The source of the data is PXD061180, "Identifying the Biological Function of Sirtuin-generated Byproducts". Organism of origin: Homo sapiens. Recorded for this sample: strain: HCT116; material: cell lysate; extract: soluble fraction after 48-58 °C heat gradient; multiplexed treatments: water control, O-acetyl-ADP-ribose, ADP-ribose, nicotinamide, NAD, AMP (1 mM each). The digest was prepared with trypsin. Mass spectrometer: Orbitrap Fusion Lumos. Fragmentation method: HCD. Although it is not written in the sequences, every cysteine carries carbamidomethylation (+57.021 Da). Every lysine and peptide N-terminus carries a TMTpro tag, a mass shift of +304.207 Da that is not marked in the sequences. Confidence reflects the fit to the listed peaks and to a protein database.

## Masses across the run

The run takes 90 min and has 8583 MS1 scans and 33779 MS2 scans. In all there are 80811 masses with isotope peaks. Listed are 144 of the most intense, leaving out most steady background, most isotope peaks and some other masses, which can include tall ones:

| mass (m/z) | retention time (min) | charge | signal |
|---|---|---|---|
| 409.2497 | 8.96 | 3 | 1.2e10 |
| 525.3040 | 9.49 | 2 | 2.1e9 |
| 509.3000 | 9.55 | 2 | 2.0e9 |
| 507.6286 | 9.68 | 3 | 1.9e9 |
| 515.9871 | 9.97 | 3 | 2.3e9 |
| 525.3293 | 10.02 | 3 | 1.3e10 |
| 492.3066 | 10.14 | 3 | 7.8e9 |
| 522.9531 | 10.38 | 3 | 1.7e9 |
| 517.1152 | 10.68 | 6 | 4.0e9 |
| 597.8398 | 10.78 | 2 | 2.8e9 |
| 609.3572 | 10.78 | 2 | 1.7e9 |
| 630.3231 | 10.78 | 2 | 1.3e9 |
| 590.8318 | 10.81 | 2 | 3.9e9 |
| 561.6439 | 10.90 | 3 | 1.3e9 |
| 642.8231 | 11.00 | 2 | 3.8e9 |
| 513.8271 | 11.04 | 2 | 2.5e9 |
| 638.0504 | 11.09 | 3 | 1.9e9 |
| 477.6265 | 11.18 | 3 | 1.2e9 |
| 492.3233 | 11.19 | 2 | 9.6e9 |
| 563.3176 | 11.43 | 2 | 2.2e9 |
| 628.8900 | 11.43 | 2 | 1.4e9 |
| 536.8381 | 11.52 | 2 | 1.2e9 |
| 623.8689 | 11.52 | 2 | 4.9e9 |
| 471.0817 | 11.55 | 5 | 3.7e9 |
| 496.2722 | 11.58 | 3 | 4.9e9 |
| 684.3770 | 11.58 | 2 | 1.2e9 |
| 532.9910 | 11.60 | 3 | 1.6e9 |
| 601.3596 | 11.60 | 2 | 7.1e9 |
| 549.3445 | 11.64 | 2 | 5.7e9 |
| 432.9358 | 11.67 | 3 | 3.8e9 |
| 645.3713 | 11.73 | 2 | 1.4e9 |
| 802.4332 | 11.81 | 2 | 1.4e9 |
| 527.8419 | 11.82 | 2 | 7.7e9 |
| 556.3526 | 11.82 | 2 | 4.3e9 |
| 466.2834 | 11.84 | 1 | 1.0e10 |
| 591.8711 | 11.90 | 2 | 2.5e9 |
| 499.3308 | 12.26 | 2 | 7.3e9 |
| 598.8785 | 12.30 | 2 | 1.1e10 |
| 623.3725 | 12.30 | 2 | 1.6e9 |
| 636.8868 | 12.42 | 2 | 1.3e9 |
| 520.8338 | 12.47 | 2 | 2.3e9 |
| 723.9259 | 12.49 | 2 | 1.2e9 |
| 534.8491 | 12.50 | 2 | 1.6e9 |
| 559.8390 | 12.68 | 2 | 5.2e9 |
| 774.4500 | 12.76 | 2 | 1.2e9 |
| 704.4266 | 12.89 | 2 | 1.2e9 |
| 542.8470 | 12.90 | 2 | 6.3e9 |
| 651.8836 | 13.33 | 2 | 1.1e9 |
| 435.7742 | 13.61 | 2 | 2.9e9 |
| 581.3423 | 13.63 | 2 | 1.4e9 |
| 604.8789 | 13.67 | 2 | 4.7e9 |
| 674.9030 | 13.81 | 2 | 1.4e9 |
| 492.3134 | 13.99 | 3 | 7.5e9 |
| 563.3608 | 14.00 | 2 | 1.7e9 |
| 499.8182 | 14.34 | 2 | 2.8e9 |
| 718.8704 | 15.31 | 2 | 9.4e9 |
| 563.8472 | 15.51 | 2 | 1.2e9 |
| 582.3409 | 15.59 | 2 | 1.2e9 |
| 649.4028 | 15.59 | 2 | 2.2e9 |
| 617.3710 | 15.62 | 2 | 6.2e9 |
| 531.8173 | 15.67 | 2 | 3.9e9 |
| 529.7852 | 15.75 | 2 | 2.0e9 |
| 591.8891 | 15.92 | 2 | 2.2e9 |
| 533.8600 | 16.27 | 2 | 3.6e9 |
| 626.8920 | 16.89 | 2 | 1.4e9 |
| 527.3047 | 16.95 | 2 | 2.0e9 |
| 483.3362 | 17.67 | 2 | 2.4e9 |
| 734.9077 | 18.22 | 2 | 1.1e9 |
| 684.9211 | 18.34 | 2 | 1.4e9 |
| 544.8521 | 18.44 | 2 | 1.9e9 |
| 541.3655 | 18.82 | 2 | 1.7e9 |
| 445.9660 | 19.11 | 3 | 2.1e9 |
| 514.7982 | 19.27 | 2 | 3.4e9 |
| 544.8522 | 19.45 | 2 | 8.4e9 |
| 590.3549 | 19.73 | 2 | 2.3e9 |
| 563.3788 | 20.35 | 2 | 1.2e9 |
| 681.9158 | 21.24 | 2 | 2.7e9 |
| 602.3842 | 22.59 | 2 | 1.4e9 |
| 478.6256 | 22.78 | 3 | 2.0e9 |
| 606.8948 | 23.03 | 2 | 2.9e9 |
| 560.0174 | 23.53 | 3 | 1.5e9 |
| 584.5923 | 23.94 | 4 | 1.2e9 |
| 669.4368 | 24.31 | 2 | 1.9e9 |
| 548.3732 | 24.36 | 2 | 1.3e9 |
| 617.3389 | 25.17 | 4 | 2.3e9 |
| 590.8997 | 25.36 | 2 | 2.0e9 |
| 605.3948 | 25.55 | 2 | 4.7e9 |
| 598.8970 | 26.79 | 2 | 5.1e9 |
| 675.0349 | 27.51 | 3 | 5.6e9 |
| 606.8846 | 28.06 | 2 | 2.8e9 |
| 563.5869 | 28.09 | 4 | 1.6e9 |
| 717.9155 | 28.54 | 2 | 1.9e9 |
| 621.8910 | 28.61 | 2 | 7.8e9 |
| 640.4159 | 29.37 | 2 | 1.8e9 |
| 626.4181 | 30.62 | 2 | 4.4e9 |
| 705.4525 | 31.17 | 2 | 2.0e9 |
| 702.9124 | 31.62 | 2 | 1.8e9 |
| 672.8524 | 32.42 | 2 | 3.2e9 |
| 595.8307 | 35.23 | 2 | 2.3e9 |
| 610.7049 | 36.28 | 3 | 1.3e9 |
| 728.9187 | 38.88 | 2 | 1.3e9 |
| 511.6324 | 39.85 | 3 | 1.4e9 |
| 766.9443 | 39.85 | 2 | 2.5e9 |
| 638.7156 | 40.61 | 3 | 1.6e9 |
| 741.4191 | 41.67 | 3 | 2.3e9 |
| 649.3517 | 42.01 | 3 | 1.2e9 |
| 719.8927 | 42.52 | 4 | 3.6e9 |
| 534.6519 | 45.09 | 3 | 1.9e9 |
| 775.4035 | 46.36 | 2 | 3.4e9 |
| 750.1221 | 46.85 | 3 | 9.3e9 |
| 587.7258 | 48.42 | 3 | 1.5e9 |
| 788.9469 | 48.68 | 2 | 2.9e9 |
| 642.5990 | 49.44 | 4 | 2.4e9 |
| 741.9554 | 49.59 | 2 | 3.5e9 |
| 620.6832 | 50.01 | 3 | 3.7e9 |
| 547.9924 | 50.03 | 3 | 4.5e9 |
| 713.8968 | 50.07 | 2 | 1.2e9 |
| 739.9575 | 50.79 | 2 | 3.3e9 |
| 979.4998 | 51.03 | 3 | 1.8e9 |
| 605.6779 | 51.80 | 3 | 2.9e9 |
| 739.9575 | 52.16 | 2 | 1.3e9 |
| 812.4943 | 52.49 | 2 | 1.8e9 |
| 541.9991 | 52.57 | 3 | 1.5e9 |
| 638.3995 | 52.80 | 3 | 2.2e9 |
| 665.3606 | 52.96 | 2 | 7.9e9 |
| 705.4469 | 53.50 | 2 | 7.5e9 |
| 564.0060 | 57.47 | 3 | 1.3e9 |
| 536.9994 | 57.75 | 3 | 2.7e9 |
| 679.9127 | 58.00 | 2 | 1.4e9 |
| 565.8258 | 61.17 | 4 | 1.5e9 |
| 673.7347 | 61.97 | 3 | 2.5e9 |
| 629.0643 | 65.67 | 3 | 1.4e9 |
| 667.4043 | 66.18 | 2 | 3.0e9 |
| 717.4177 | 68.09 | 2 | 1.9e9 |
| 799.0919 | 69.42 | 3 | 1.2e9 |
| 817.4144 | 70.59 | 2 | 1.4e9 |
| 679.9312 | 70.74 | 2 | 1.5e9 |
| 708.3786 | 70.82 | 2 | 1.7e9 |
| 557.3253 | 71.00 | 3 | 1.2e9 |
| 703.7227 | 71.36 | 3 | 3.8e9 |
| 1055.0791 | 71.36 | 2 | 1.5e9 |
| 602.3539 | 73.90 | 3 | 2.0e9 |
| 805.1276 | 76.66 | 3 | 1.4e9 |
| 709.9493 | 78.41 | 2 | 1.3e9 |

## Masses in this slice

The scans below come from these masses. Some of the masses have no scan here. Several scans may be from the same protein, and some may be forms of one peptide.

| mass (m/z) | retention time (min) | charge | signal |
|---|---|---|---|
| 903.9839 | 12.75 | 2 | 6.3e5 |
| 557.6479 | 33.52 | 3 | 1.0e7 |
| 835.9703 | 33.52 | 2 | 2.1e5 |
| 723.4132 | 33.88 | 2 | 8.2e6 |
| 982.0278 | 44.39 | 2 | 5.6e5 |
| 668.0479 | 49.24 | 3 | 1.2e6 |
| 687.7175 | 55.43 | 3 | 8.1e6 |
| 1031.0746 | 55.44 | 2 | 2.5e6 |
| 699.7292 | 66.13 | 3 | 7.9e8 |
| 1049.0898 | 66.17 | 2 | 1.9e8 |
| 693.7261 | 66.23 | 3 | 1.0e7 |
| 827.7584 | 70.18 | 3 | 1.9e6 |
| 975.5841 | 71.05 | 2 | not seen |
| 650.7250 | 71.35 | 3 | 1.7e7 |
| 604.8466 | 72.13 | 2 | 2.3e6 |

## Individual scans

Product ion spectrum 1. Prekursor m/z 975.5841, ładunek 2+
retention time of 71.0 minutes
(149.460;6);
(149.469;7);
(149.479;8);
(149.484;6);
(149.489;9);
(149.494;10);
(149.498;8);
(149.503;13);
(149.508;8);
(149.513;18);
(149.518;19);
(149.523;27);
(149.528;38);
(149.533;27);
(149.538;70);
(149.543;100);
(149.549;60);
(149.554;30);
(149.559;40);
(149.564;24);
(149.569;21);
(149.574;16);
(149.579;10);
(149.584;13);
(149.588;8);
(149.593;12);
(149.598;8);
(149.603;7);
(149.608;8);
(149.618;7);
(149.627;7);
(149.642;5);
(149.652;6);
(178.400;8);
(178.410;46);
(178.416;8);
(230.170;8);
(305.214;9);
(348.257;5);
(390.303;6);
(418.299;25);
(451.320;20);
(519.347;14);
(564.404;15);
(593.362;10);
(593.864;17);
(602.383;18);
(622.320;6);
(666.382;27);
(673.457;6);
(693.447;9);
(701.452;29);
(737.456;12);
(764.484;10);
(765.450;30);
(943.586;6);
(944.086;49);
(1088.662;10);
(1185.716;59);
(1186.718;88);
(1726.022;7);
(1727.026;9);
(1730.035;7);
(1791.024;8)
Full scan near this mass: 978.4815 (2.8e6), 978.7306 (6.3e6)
Fragment matches: {"305.214": "whole tag", "390.303": "a1", "418.299": "b1", "451.320": "y1", "519.347": "b2", "564.404": "y2", "593.362": "y8++", "602.383": "b3-CH4SO", "666.382": "b3", "693.447": "y3", "701.452": "b4-CH4SO", "737.456": "a4", "764.484": "y4", "765.450": "b4", "943.586": "prec-CH4SO++", "1088.662": "y7", "1185.716": "y8"}
Candidates, best first:
- LTM[Oxidation]VPPNIAELK: 0.99
From: Ras suppressor protein 1 (RSU1, Q15404)

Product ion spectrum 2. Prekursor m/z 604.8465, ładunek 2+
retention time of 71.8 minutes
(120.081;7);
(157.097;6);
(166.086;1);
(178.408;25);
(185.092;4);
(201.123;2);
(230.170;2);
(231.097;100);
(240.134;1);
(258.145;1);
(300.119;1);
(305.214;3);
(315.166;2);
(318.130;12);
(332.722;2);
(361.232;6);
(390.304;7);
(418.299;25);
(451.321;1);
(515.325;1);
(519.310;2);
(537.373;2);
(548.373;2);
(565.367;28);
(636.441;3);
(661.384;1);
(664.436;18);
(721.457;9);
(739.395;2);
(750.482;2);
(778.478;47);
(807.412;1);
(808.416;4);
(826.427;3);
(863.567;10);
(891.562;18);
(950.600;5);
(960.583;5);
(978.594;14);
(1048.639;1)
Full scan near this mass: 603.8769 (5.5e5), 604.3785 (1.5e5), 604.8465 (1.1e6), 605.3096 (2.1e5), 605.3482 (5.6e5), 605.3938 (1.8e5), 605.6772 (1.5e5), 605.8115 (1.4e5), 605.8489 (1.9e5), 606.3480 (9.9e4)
Fragment matches: {"120.081": "imm F", "157.097": "int. VG", "185.092": "int. SP", "201.123": "int. LS", "231.097": "y2", "240.134": "int. GLS-H2O", "258.145": "int. GLS", "300.119": "y3-H2O", "305.214": "whole tag", "315.166": "int. GGLS", "318.130": "y3", "390.304": "a1", "418.299": "b1", "537.373": "a2", "565.367": "b2", "636.441": "a3", "664.436": "b3", "721.457": "b4", "750.482": "a5", "778.478": "b5", "863.567": "a6", "891.562": "b6", "950.600": "a7", "960.583": "b7-H2O", "978.594": "b7"}
Candidates, best first:
- IFVGGLSPD: 0.99
From: Heterogeneous nuclear ribonucleoprotein D0 (HNRNPD, Q14103)

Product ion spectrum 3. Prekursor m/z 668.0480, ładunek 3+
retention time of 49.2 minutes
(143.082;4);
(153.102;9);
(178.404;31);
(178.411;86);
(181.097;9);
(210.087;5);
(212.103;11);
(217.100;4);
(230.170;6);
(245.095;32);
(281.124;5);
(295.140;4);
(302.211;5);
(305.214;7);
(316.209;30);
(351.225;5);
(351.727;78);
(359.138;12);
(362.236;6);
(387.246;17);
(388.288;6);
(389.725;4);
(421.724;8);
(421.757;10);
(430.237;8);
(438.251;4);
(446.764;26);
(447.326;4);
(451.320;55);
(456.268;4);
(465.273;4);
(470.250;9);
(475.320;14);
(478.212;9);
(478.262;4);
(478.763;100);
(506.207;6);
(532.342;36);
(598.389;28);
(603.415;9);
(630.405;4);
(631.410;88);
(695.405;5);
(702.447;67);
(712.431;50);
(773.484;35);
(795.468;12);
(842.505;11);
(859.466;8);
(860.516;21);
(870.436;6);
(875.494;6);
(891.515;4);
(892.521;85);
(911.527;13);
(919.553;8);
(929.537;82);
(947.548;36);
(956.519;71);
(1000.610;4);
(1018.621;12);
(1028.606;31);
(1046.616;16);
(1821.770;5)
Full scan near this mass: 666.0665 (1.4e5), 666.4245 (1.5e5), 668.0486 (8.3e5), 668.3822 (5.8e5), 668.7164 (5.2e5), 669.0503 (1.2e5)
Fragment matches: {"143.082": "int. AA", "217.100": "int. PM[Oxidation]-CO", "245.095": "int. PM[Oxidation]", "305.214": "whole tag", "359.138": "int. PM[Oxidation]N", "362.236": "b1", "421.724": "y4-NH3++", "430.237": "y4++", "446.764": "y5-CH4SO++", "447.326": "a2", "451.320": "y1", "470.250": "y5-NH3++", "475.320": "b2", "478.763": "y5++", "506.207": "int. PM[Oxidation]NF", "532.342": "b3", "598.389": "y2", "603.415": "a4", "631.410": "b4", "695.405": "y3-NH3", "702.447": "b5", "712.431": "y3", "773.484": "b6", "795.468": "y4-CH4SO", "842.505": "b7-H2O", "859.466": "y4", "860.516": "b7", "892.521": "y5-CH4SO", "919.553": "a8", "929.537": "b8-H2O", "947.548": "b8", "956.519": "y5", "1018.621": "a9", "1028.606": "b9-H2O", "1046.616": "b9"}
Candidates, best first:
- GIGVAASSVPM[Oxidation]NFK: 0.99
From: Tuftelin-interacting protein 11 (TFIP11, Q9UBB9)

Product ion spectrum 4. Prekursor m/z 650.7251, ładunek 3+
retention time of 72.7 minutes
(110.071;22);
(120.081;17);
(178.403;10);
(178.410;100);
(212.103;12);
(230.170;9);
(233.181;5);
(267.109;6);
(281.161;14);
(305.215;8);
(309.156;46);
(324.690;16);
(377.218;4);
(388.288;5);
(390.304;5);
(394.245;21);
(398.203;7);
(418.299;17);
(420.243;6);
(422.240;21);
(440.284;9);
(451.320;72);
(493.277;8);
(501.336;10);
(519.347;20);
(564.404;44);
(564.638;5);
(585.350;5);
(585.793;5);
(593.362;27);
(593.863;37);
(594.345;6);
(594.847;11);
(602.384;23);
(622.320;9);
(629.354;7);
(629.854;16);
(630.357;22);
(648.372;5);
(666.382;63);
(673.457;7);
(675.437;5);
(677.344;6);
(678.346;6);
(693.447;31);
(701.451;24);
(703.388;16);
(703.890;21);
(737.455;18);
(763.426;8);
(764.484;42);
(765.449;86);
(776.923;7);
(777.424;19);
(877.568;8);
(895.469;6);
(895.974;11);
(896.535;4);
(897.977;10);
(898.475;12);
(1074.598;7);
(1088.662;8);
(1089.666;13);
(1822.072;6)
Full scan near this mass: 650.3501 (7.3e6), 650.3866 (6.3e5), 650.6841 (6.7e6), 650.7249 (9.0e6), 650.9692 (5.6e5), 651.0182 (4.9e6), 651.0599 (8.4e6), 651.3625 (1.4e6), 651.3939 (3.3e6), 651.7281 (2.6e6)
The same neutral mass as scan 1, at another charge, but 2 min later. Recurring here: scan 1's b3, b4, y1, y2, y3, y4, y7 and y8++.
Fragment matches: {"305.215": "whole tag", "309.156": "int. PPN", "390.304": "a1", "418.299": "b1", "422.240": "int. PPNI", "451.320": "y1", "493.277": "int. PPNIA", "501.336": "b2-H2O", "519.347": "b2", "564.404": "y2", "593.362": "y8++", "593.863": "y8++ 13C", "602.384": "b3-CH4SO", "622.320": "int. PPNIAE", "648.372": "b3-H2O", "666.382": "b3", "675.437": "y3-H2O", "693.447": "y3", "701.451": "b4-CH4SO", "737.455": "a4", "764.484": "y4", "765.449": "b4", "877.568": "y5", "1088.662": "y7"}
Candidates, best first:
- LTM[Oxidation]VPPNIAELK: 0.99
From: Ras suppressor protein 1 (RSU1, Q15404)

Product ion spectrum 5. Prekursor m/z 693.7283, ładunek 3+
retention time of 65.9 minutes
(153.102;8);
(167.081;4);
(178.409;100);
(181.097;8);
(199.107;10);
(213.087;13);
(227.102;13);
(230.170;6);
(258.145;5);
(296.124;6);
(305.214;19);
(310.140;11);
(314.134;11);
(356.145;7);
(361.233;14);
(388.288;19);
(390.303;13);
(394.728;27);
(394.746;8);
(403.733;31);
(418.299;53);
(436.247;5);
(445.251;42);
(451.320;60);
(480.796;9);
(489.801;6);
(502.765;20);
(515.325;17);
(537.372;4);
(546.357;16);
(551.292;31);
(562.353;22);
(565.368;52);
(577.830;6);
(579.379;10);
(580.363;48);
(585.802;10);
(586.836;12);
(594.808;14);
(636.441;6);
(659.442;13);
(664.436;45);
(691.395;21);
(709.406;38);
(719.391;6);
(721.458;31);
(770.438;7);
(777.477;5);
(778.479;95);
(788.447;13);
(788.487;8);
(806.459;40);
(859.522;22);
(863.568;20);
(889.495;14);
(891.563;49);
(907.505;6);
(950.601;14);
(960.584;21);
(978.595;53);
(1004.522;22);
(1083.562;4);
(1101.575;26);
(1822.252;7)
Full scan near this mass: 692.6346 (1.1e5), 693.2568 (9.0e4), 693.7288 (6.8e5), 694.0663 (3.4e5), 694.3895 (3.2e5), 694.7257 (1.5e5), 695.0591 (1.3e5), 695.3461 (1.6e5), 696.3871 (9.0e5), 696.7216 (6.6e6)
Fragment matches: none made
Candidates, best first: no confident match

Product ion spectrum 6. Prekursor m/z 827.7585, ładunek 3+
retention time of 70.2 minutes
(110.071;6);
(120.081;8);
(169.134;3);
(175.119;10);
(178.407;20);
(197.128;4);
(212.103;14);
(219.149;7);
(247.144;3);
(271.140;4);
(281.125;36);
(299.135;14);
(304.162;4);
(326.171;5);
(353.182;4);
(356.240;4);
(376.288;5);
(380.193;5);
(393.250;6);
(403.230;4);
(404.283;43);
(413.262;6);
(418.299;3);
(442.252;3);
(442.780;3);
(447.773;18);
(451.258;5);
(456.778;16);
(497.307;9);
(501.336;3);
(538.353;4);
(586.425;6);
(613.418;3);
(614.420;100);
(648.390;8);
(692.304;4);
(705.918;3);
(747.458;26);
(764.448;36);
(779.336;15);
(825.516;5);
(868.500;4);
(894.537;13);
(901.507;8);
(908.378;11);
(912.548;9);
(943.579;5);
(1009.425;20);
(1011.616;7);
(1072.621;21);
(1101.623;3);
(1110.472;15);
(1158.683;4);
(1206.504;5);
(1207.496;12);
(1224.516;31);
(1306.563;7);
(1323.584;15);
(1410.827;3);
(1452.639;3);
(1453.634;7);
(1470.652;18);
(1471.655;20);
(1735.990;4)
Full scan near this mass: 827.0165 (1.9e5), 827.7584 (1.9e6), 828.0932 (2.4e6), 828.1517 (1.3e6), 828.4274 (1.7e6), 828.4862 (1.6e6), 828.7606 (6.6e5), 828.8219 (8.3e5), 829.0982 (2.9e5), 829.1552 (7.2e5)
Fragment matches: {"120.081": "imm F", "175.119": "y1", "212.103": "int. PN", "219.149": "int. VF-CO", "247.144": "int. VF", "281.125": "int. PNS-H2O", "299.135": "int. PNS", "304.162": "y2", "376.288": "a1", "403.230": "y3", "404.283": "b1", "501.336": "b2", "586.425": "a3", "614.420": "b3", "692.304": "y5", "779.336": "y6", "825.516": "b5", "894.537": "b6-H2O", "908.378": "y7", "912.548": "b6", "1009.425": "y8", "1011.616": "b7", "1110.472": "y9", "1158.683": "b8", "1206.504": "y10-H2O", "1207.496": "y10-NH3", "1224.516": "y10", "1306.563": "y11-NH3", "1323.584": "y11", "1452.639": "y12-H2O", "1453.634": "y12-NH3", "1470.652": "y12", "1471.655": "y12 13C"}
Candidates, best first:
- VPLPNSVFVNTTESCEVER: 0.99
From: SH3 domain-binding protein 2 (SH3BP2, P78314)

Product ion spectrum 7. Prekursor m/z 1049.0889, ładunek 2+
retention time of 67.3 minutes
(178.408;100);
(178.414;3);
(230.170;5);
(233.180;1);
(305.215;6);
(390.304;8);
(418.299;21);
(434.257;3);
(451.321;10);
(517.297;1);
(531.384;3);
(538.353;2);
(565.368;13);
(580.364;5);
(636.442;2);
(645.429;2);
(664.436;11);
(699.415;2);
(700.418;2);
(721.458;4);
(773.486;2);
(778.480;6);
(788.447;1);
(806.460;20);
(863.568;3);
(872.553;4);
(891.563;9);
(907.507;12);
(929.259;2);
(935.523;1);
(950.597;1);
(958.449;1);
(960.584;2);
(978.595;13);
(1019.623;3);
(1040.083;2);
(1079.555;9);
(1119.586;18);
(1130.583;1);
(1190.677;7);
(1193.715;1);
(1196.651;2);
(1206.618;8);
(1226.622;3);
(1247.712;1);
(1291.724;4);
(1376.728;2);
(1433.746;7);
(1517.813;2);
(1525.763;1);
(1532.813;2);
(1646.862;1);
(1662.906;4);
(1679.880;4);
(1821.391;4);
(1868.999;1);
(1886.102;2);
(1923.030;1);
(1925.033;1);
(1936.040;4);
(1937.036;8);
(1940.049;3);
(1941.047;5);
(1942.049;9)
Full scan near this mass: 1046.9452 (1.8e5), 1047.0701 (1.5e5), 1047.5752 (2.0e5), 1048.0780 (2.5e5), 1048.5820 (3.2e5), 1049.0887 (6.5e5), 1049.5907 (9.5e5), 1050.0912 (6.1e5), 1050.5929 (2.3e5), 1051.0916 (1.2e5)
Against scan 2, this peptide measures about 888.48 Da heavier. The peaks in common include that scan's b1, b2, b3, b4, b5, b6 and b7. Moved by the same mass: that scan's y2 to 1119.586 (y7 here), y3 to 1206.618 (y8 here).
Fragment matches: {"305.215": "whole tag", "390.304": "a1", "418.299": "b1", "451.321": "y1", "565.368": "b2", "580.364": "y2", "636.442": "a3", "664.436": "b3", "721.458": "b4", "778.480": "b5", "788.447": "y4-H2O", "806.460": "y4", "863.568": "a6", "891.563": "b6", "907.507": "y5", "950.597": "a7", "960.584": "b7-H2O", "978.595": "b7", "1040.083": "prec-H2O++", "1119.586": "y7", "1190.677": "b9", "1206.618": "y8", "1291.724": "b10", "1376.728": "y10", "1433.746": "y11", "1517.813": "b12", "1532.813": "y12", "1646.862": "b13", "1679.880": "y13"}
Candidates, best first:
- IFVGGLSPDTPEEK: 0.99
From: Heterogeneous nuclear ribonucleoprotein D0 (HNRNPD, Q14103)

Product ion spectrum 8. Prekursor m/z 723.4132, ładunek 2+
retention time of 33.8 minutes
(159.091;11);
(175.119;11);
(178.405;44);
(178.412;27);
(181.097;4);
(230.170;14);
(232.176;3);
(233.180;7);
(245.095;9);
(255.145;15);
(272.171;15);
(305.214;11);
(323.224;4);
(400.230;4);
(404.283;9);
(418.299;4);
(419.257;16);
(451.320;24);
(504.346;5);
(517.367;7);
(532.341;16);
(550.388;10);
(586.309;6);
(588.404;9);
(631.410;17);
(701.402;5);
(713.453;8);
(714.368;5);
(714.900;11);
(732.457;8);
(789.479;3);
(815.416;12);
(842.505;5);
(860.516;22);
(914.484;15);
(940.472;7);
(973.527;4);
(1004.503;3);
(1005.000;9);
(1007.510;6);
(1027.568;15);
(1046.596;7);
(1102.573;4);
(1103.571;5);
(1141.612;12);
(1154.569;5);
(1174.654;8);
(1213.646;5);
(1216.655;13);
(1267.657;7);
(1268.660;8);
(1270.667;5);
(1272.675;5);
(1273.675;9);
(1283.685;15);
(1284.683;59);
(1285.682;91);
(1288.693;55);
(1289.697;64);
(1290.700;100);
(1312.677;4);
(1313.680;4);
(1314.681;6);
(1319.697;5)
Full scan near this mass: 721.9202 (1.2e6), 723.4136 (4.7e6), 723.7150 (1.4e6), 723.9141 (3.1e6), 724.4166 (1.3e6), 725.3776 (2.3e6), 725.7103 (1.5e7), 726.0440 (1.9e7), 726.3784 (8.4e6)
Fragment matches: {"159.091": "imm W", "175.119": "y1", "255.145": "y2-NH3", "272.171": "y2", "305.214": "whole tag", "400.230": "y3", "419.257": "b1", "504.346": "a2", "532.341": "b2", "586.309": "y4", "631.410": "b3", "714.368": "y5", "714.900": "prec-NH3++", "732.457": "b4", "815.416": "y6", "842.505": "b5-H2O", "860.516": "b5", "914.484": "y7", "1027.568": "y8", "1046.596": "b6", "1174.654": "b7"}
Candidates, best first:
- NIVTQWQPR: 0.99
From: Tuftelin-interacting protein 11 (TFIP11, Q9UBB9)

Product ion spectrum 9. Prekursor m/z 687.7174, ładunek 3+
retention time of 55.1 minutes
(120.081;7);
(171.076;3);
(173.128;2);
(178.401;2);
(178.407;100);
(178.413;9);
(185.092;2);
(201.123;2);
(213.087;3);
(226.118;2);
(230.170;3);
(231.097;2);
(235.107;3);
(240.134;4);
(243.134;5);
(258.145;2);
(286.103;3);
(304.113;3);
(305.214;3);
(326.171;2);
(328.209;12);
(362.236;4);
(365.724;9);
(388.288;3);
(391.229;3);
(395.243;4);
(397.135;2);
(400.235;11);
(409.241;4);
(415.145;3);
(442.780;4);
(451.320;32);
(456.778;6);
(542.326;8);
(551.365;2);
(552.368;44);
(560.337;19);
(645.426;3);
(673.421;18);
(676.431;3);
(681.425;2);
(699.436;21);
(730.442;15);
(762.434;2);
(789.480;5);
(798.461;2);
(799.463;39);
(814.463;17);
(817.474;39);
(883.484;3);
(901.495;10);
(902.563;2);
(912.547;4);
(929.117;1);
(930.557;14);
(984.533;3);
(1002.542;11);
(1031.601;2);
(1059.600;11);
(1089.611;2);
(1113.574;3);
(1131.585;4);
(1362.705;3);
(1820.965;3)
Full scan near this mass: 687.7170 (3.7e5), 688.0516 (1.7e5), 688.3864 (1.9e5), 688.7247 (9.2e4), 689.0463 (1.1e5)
Fragment matches: {"120.081": "imm F", "173.128": "int. SI-CO", "201.123": "int. SI", "213.087": "int. ET-H2O", "231.097": "int. ET", "240.134": "int. LGS-H2O", "243.134": "int. IE", "258.145": "int. LGS", "286.103": "int. TSD-H2O", "304.113": "int. TSD", "305.214": "whole tag", "362.236": "b1", "451.320": "y1", "542.326": "b3-H2O", "552.368": "y2", "560.337": "b3", "645.426": "a4", "673.421": "b4", "681.425": "y3-H2O", "699.436": "y3", "730.442": "b5", "789.480": "a6", "799.463": "b6-H2O", "814.463": "y4", "817.474": "b6", "883.484": "y5-H2O", "901.495": "y5", "902.563": "a7", "912.547": "b7-H2O", "930.557": "b7", "984.533": "y6-H2O", "1002.542": "y6", "1031.601": "a8", "1059.600": "b8", "1113.574": "y7-H2O", "1131.585": "y7", "1362.705": "b11"}
Candidates, best first:
- GPTLGSIETSDFTK: 0.99
From: Ubiquitin-conjugating enzyme E2 J2 (UBE2J2, Q8N2K1)

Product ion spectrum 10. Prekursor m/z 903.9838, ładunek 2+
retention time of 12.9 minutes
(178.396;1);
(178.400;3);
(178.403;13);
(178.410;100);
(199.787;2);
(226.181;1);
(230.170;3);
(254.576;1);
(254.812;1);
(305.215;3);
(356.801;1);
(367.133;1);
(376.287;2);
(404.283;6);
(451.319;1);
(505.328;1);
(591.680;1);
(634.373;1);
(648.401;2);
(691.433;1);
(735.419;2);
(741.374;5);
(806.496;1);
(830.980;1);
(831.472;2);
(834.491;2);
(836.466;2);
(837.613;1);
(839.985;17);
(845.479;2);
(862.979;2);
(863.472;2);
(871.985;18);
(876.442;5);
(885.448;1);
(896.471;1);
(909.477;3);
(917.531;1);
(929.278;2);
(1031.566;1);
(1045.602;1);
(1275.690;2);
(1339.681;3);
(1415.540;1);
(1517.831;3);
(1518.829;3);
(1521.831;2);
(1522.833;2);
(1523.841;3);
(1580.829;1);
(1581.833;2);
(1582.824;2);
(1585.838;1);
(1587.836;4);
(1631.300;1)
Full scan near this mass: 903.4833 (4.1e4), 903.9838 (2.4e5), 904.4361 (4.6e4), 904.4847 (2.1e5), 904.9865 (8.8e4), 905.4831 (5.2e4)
Fragment matches: {"305.215": "whole tag", "376.287": "a1", "404.283": "b1", "451.319": "y1", "505.328": "b2", "634.373": "b3", "648.401": "y4-CH4SO", "735.419": "b4", "806.496": "a5", "834.491": "b5", "871.985": "prec-CH4SO++", "909.477": "y6-CH4SO", "917.531": "b6-CH4SO", "1031.566": "b7-CH4SO", "1339.681": "y10-CH4SO"}
Candidates, best first:
- VTETVM[Oxidation]NGGM[Oxidation]K: 0.90
From: Serine/threonine-protein phosphatase 6 regulatory subunit 3 (PPP6R3, Q5H9R7)

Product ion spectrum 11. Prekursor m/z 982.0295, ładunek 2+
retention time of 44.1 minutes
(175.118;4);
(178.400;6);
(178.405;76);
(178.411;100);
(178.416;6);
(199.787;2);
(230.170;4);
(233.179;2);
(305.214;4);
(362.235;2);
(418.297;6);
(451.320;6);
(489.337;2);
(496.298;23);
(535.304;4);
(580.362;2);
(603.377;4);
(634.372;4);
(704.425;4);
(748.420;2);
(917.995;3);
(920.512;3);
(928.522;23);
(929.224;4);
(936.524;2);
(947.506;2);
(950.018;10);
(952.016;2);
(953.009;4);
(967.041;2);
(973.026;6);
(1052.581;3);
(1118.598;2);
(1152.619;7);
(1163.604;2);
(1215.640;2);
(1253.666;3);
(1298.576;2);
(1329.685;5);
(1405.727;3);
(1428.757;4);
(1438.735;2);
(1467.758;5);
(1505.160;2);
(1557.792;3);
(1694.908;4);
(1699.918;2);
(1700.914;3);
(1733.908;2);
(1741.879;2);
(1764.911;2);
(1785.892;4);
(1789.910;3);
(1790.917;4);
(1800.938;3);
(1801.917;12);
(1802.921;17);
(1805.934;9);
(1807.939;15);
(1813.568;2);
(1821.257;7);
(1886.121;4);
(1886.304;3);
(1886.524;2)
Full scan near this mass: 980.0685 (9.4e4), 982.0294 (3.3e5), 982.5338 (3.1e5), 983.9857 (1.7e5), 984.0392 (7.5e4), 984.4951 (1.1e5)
Fragment matches: {"175.118": "y1", "305.214": "whole tag", "496.298": "y4", "535.304": "b2", "634.372": "b3", "748.420": "b4", "973.026": "prec-H2O++", "1052.581": "y9", "1215.640": "y10", "1253.666": "b8", "1329.685": "y11", "1428.757": "y12", "1467.758": "b10", "1557.792": "y13"}
Candidates, best first:
- TEVNYTQLVDLHAR: 0.99
From: Phospholipid hydroperoxide glutathione peroxidase GPX4 (GPX4, P36969)

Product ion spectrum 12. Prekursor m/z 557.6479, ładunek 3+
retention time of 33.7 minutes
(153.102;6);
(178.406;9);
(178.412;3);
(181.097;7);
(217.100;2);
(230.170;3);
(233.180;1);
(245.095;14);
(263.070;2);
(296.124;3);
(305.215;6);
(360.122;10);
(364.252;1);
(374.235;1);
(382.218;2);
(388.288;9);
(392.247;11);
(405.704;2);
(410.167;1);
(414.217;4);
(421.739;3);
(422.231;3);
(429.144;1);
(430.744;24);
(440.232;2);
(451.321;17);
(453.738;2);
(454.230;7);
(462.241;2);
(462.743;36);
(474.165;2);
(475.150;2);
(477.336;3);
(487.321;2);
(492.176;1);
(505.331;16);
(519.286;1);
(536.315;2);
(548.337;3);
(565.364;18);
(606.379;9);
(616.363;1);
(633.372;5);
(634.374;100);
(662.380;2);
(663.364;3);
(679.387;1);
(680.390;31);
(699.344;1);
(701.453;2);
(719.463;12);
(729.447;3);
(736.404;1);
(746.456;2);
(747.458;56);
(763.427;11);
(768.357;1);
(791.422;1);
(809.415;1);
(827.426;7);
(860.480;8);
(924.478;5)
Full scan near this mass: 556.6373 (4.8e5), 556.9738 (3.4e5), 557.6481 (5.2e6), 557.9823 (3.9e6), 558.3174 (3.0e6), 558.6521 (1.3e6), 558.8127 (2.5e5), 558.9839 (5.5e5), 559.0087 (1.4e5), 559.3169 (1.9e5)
Fragment matches: {"217.100": "int. PM[Oxidation]-CO", "245.095": "int. PM[Oxidation]", "263.070": "int. M[Oxidation]D", "305.215": "whole tag", "360.122": "int. PM[Oxidation]D", "364.252": "a1", "382.218": "y4-CH4SO++", "392.247": "b1", "405.704": "y4-NH3++", "414.217": "y4++", "430.744": "y5-CH4SO++", "451.321": "y1", "453.738": "y5-H2O++", "454.230": "y5-NH3++", "462.743": "y5++", "474.165": "int. PM[Oxidation]DN", "477.336": "a2", "487.321": "b2-H2O", "505.331": "b2", "519.286": "y6++", "536.315": "prec-CH4SO+++", "548.337": "y2-NH3", "565.364": "y2", "606.379": "a3", "616.363": "b3-H2O", "634.374": "b3", "662.380": "y3-H2O", "663.364": "y3-NH3", "680.390": "y3", "719.463": "a4", "729.447": "b4-H2O", "747.458": "b4", "763.427": "y4-CH4SO", "809.415": "y4-H2O", "827.426": "y4", "860.480": "y5-CH4SO", "924.478": "y5"}
Candidates, best first:
- SIELPM[Oxidation]DNK: 0.99
From: Heterogeneous nuclear ribonucleoprotein D0 (HNRNPD, Q14103)

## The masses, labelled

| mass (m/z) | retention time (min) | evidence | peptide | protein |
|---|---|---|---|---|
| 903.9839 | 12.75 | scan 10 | VTETVM[Oxidation]NGGM[Oxidation]K | PPP6R3 |
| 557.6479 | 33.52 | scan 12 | SIELPM[Oxidation]DNK | HNRNPD |
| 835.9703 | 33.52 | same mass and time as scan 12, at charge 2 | SIELPM[Oxidation]DNK | HNRNPD |
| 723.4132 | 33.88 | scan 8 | NIVTQWQPR | TFIP11 |
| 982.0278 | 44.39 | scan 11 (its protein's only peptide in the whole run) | TEVNYTQLVDLHAR | GPX4 (rests on one peptide) |
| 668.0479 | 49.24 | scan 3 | GIGVAASSVPM[Oxidation]NFK | TFIP11 |
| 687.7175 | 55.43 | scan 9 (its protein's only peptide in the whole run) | GPTLGSIETSDFTK | UBE2J2 (rests on one peptide) |
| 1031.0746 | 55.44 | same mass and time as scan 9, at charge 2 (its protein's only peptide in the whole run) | GPTLGSIETSDFTK | UBE2J2 (rests on one peptide) |
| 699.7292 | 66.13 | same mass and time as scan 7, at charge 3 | IFVGGLSPDTPEEK | HNRNPD |
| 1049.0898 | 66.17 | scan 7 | IFVGGLSPDTPEEK | HNRNPD |
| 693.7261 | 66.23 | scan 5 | unassigned | - |
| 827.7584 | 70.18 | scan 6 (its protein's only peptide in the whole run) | VPLPNSVFVNTTESCEVER | SH3BP2 (rests on one peptide) |
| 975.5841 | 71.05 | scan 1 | LTM[Oxidation]VPPNIAELK | RSU1 |
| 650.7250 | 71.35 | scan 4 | LTM[Oxidation]VPPNIAELK | RSU1 |
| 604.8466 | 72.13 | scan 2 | IFVGGLSPD | HNRNPD |

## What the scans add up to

- Scans 2, 7 and 12: 3 peptides of Heterogeneous nuclear ribonucleoprotein D0 (HNRNPD, Q14103). These scans cover residues 184-197 and 210-218 of its 355 residues.
- Scans 3 and 8: 2 peptides of Tuftelin-interacting protein 11 (TFIP11, Q9UBB9). These scans cover residues 491-499 and 761-774 of its 837 residues.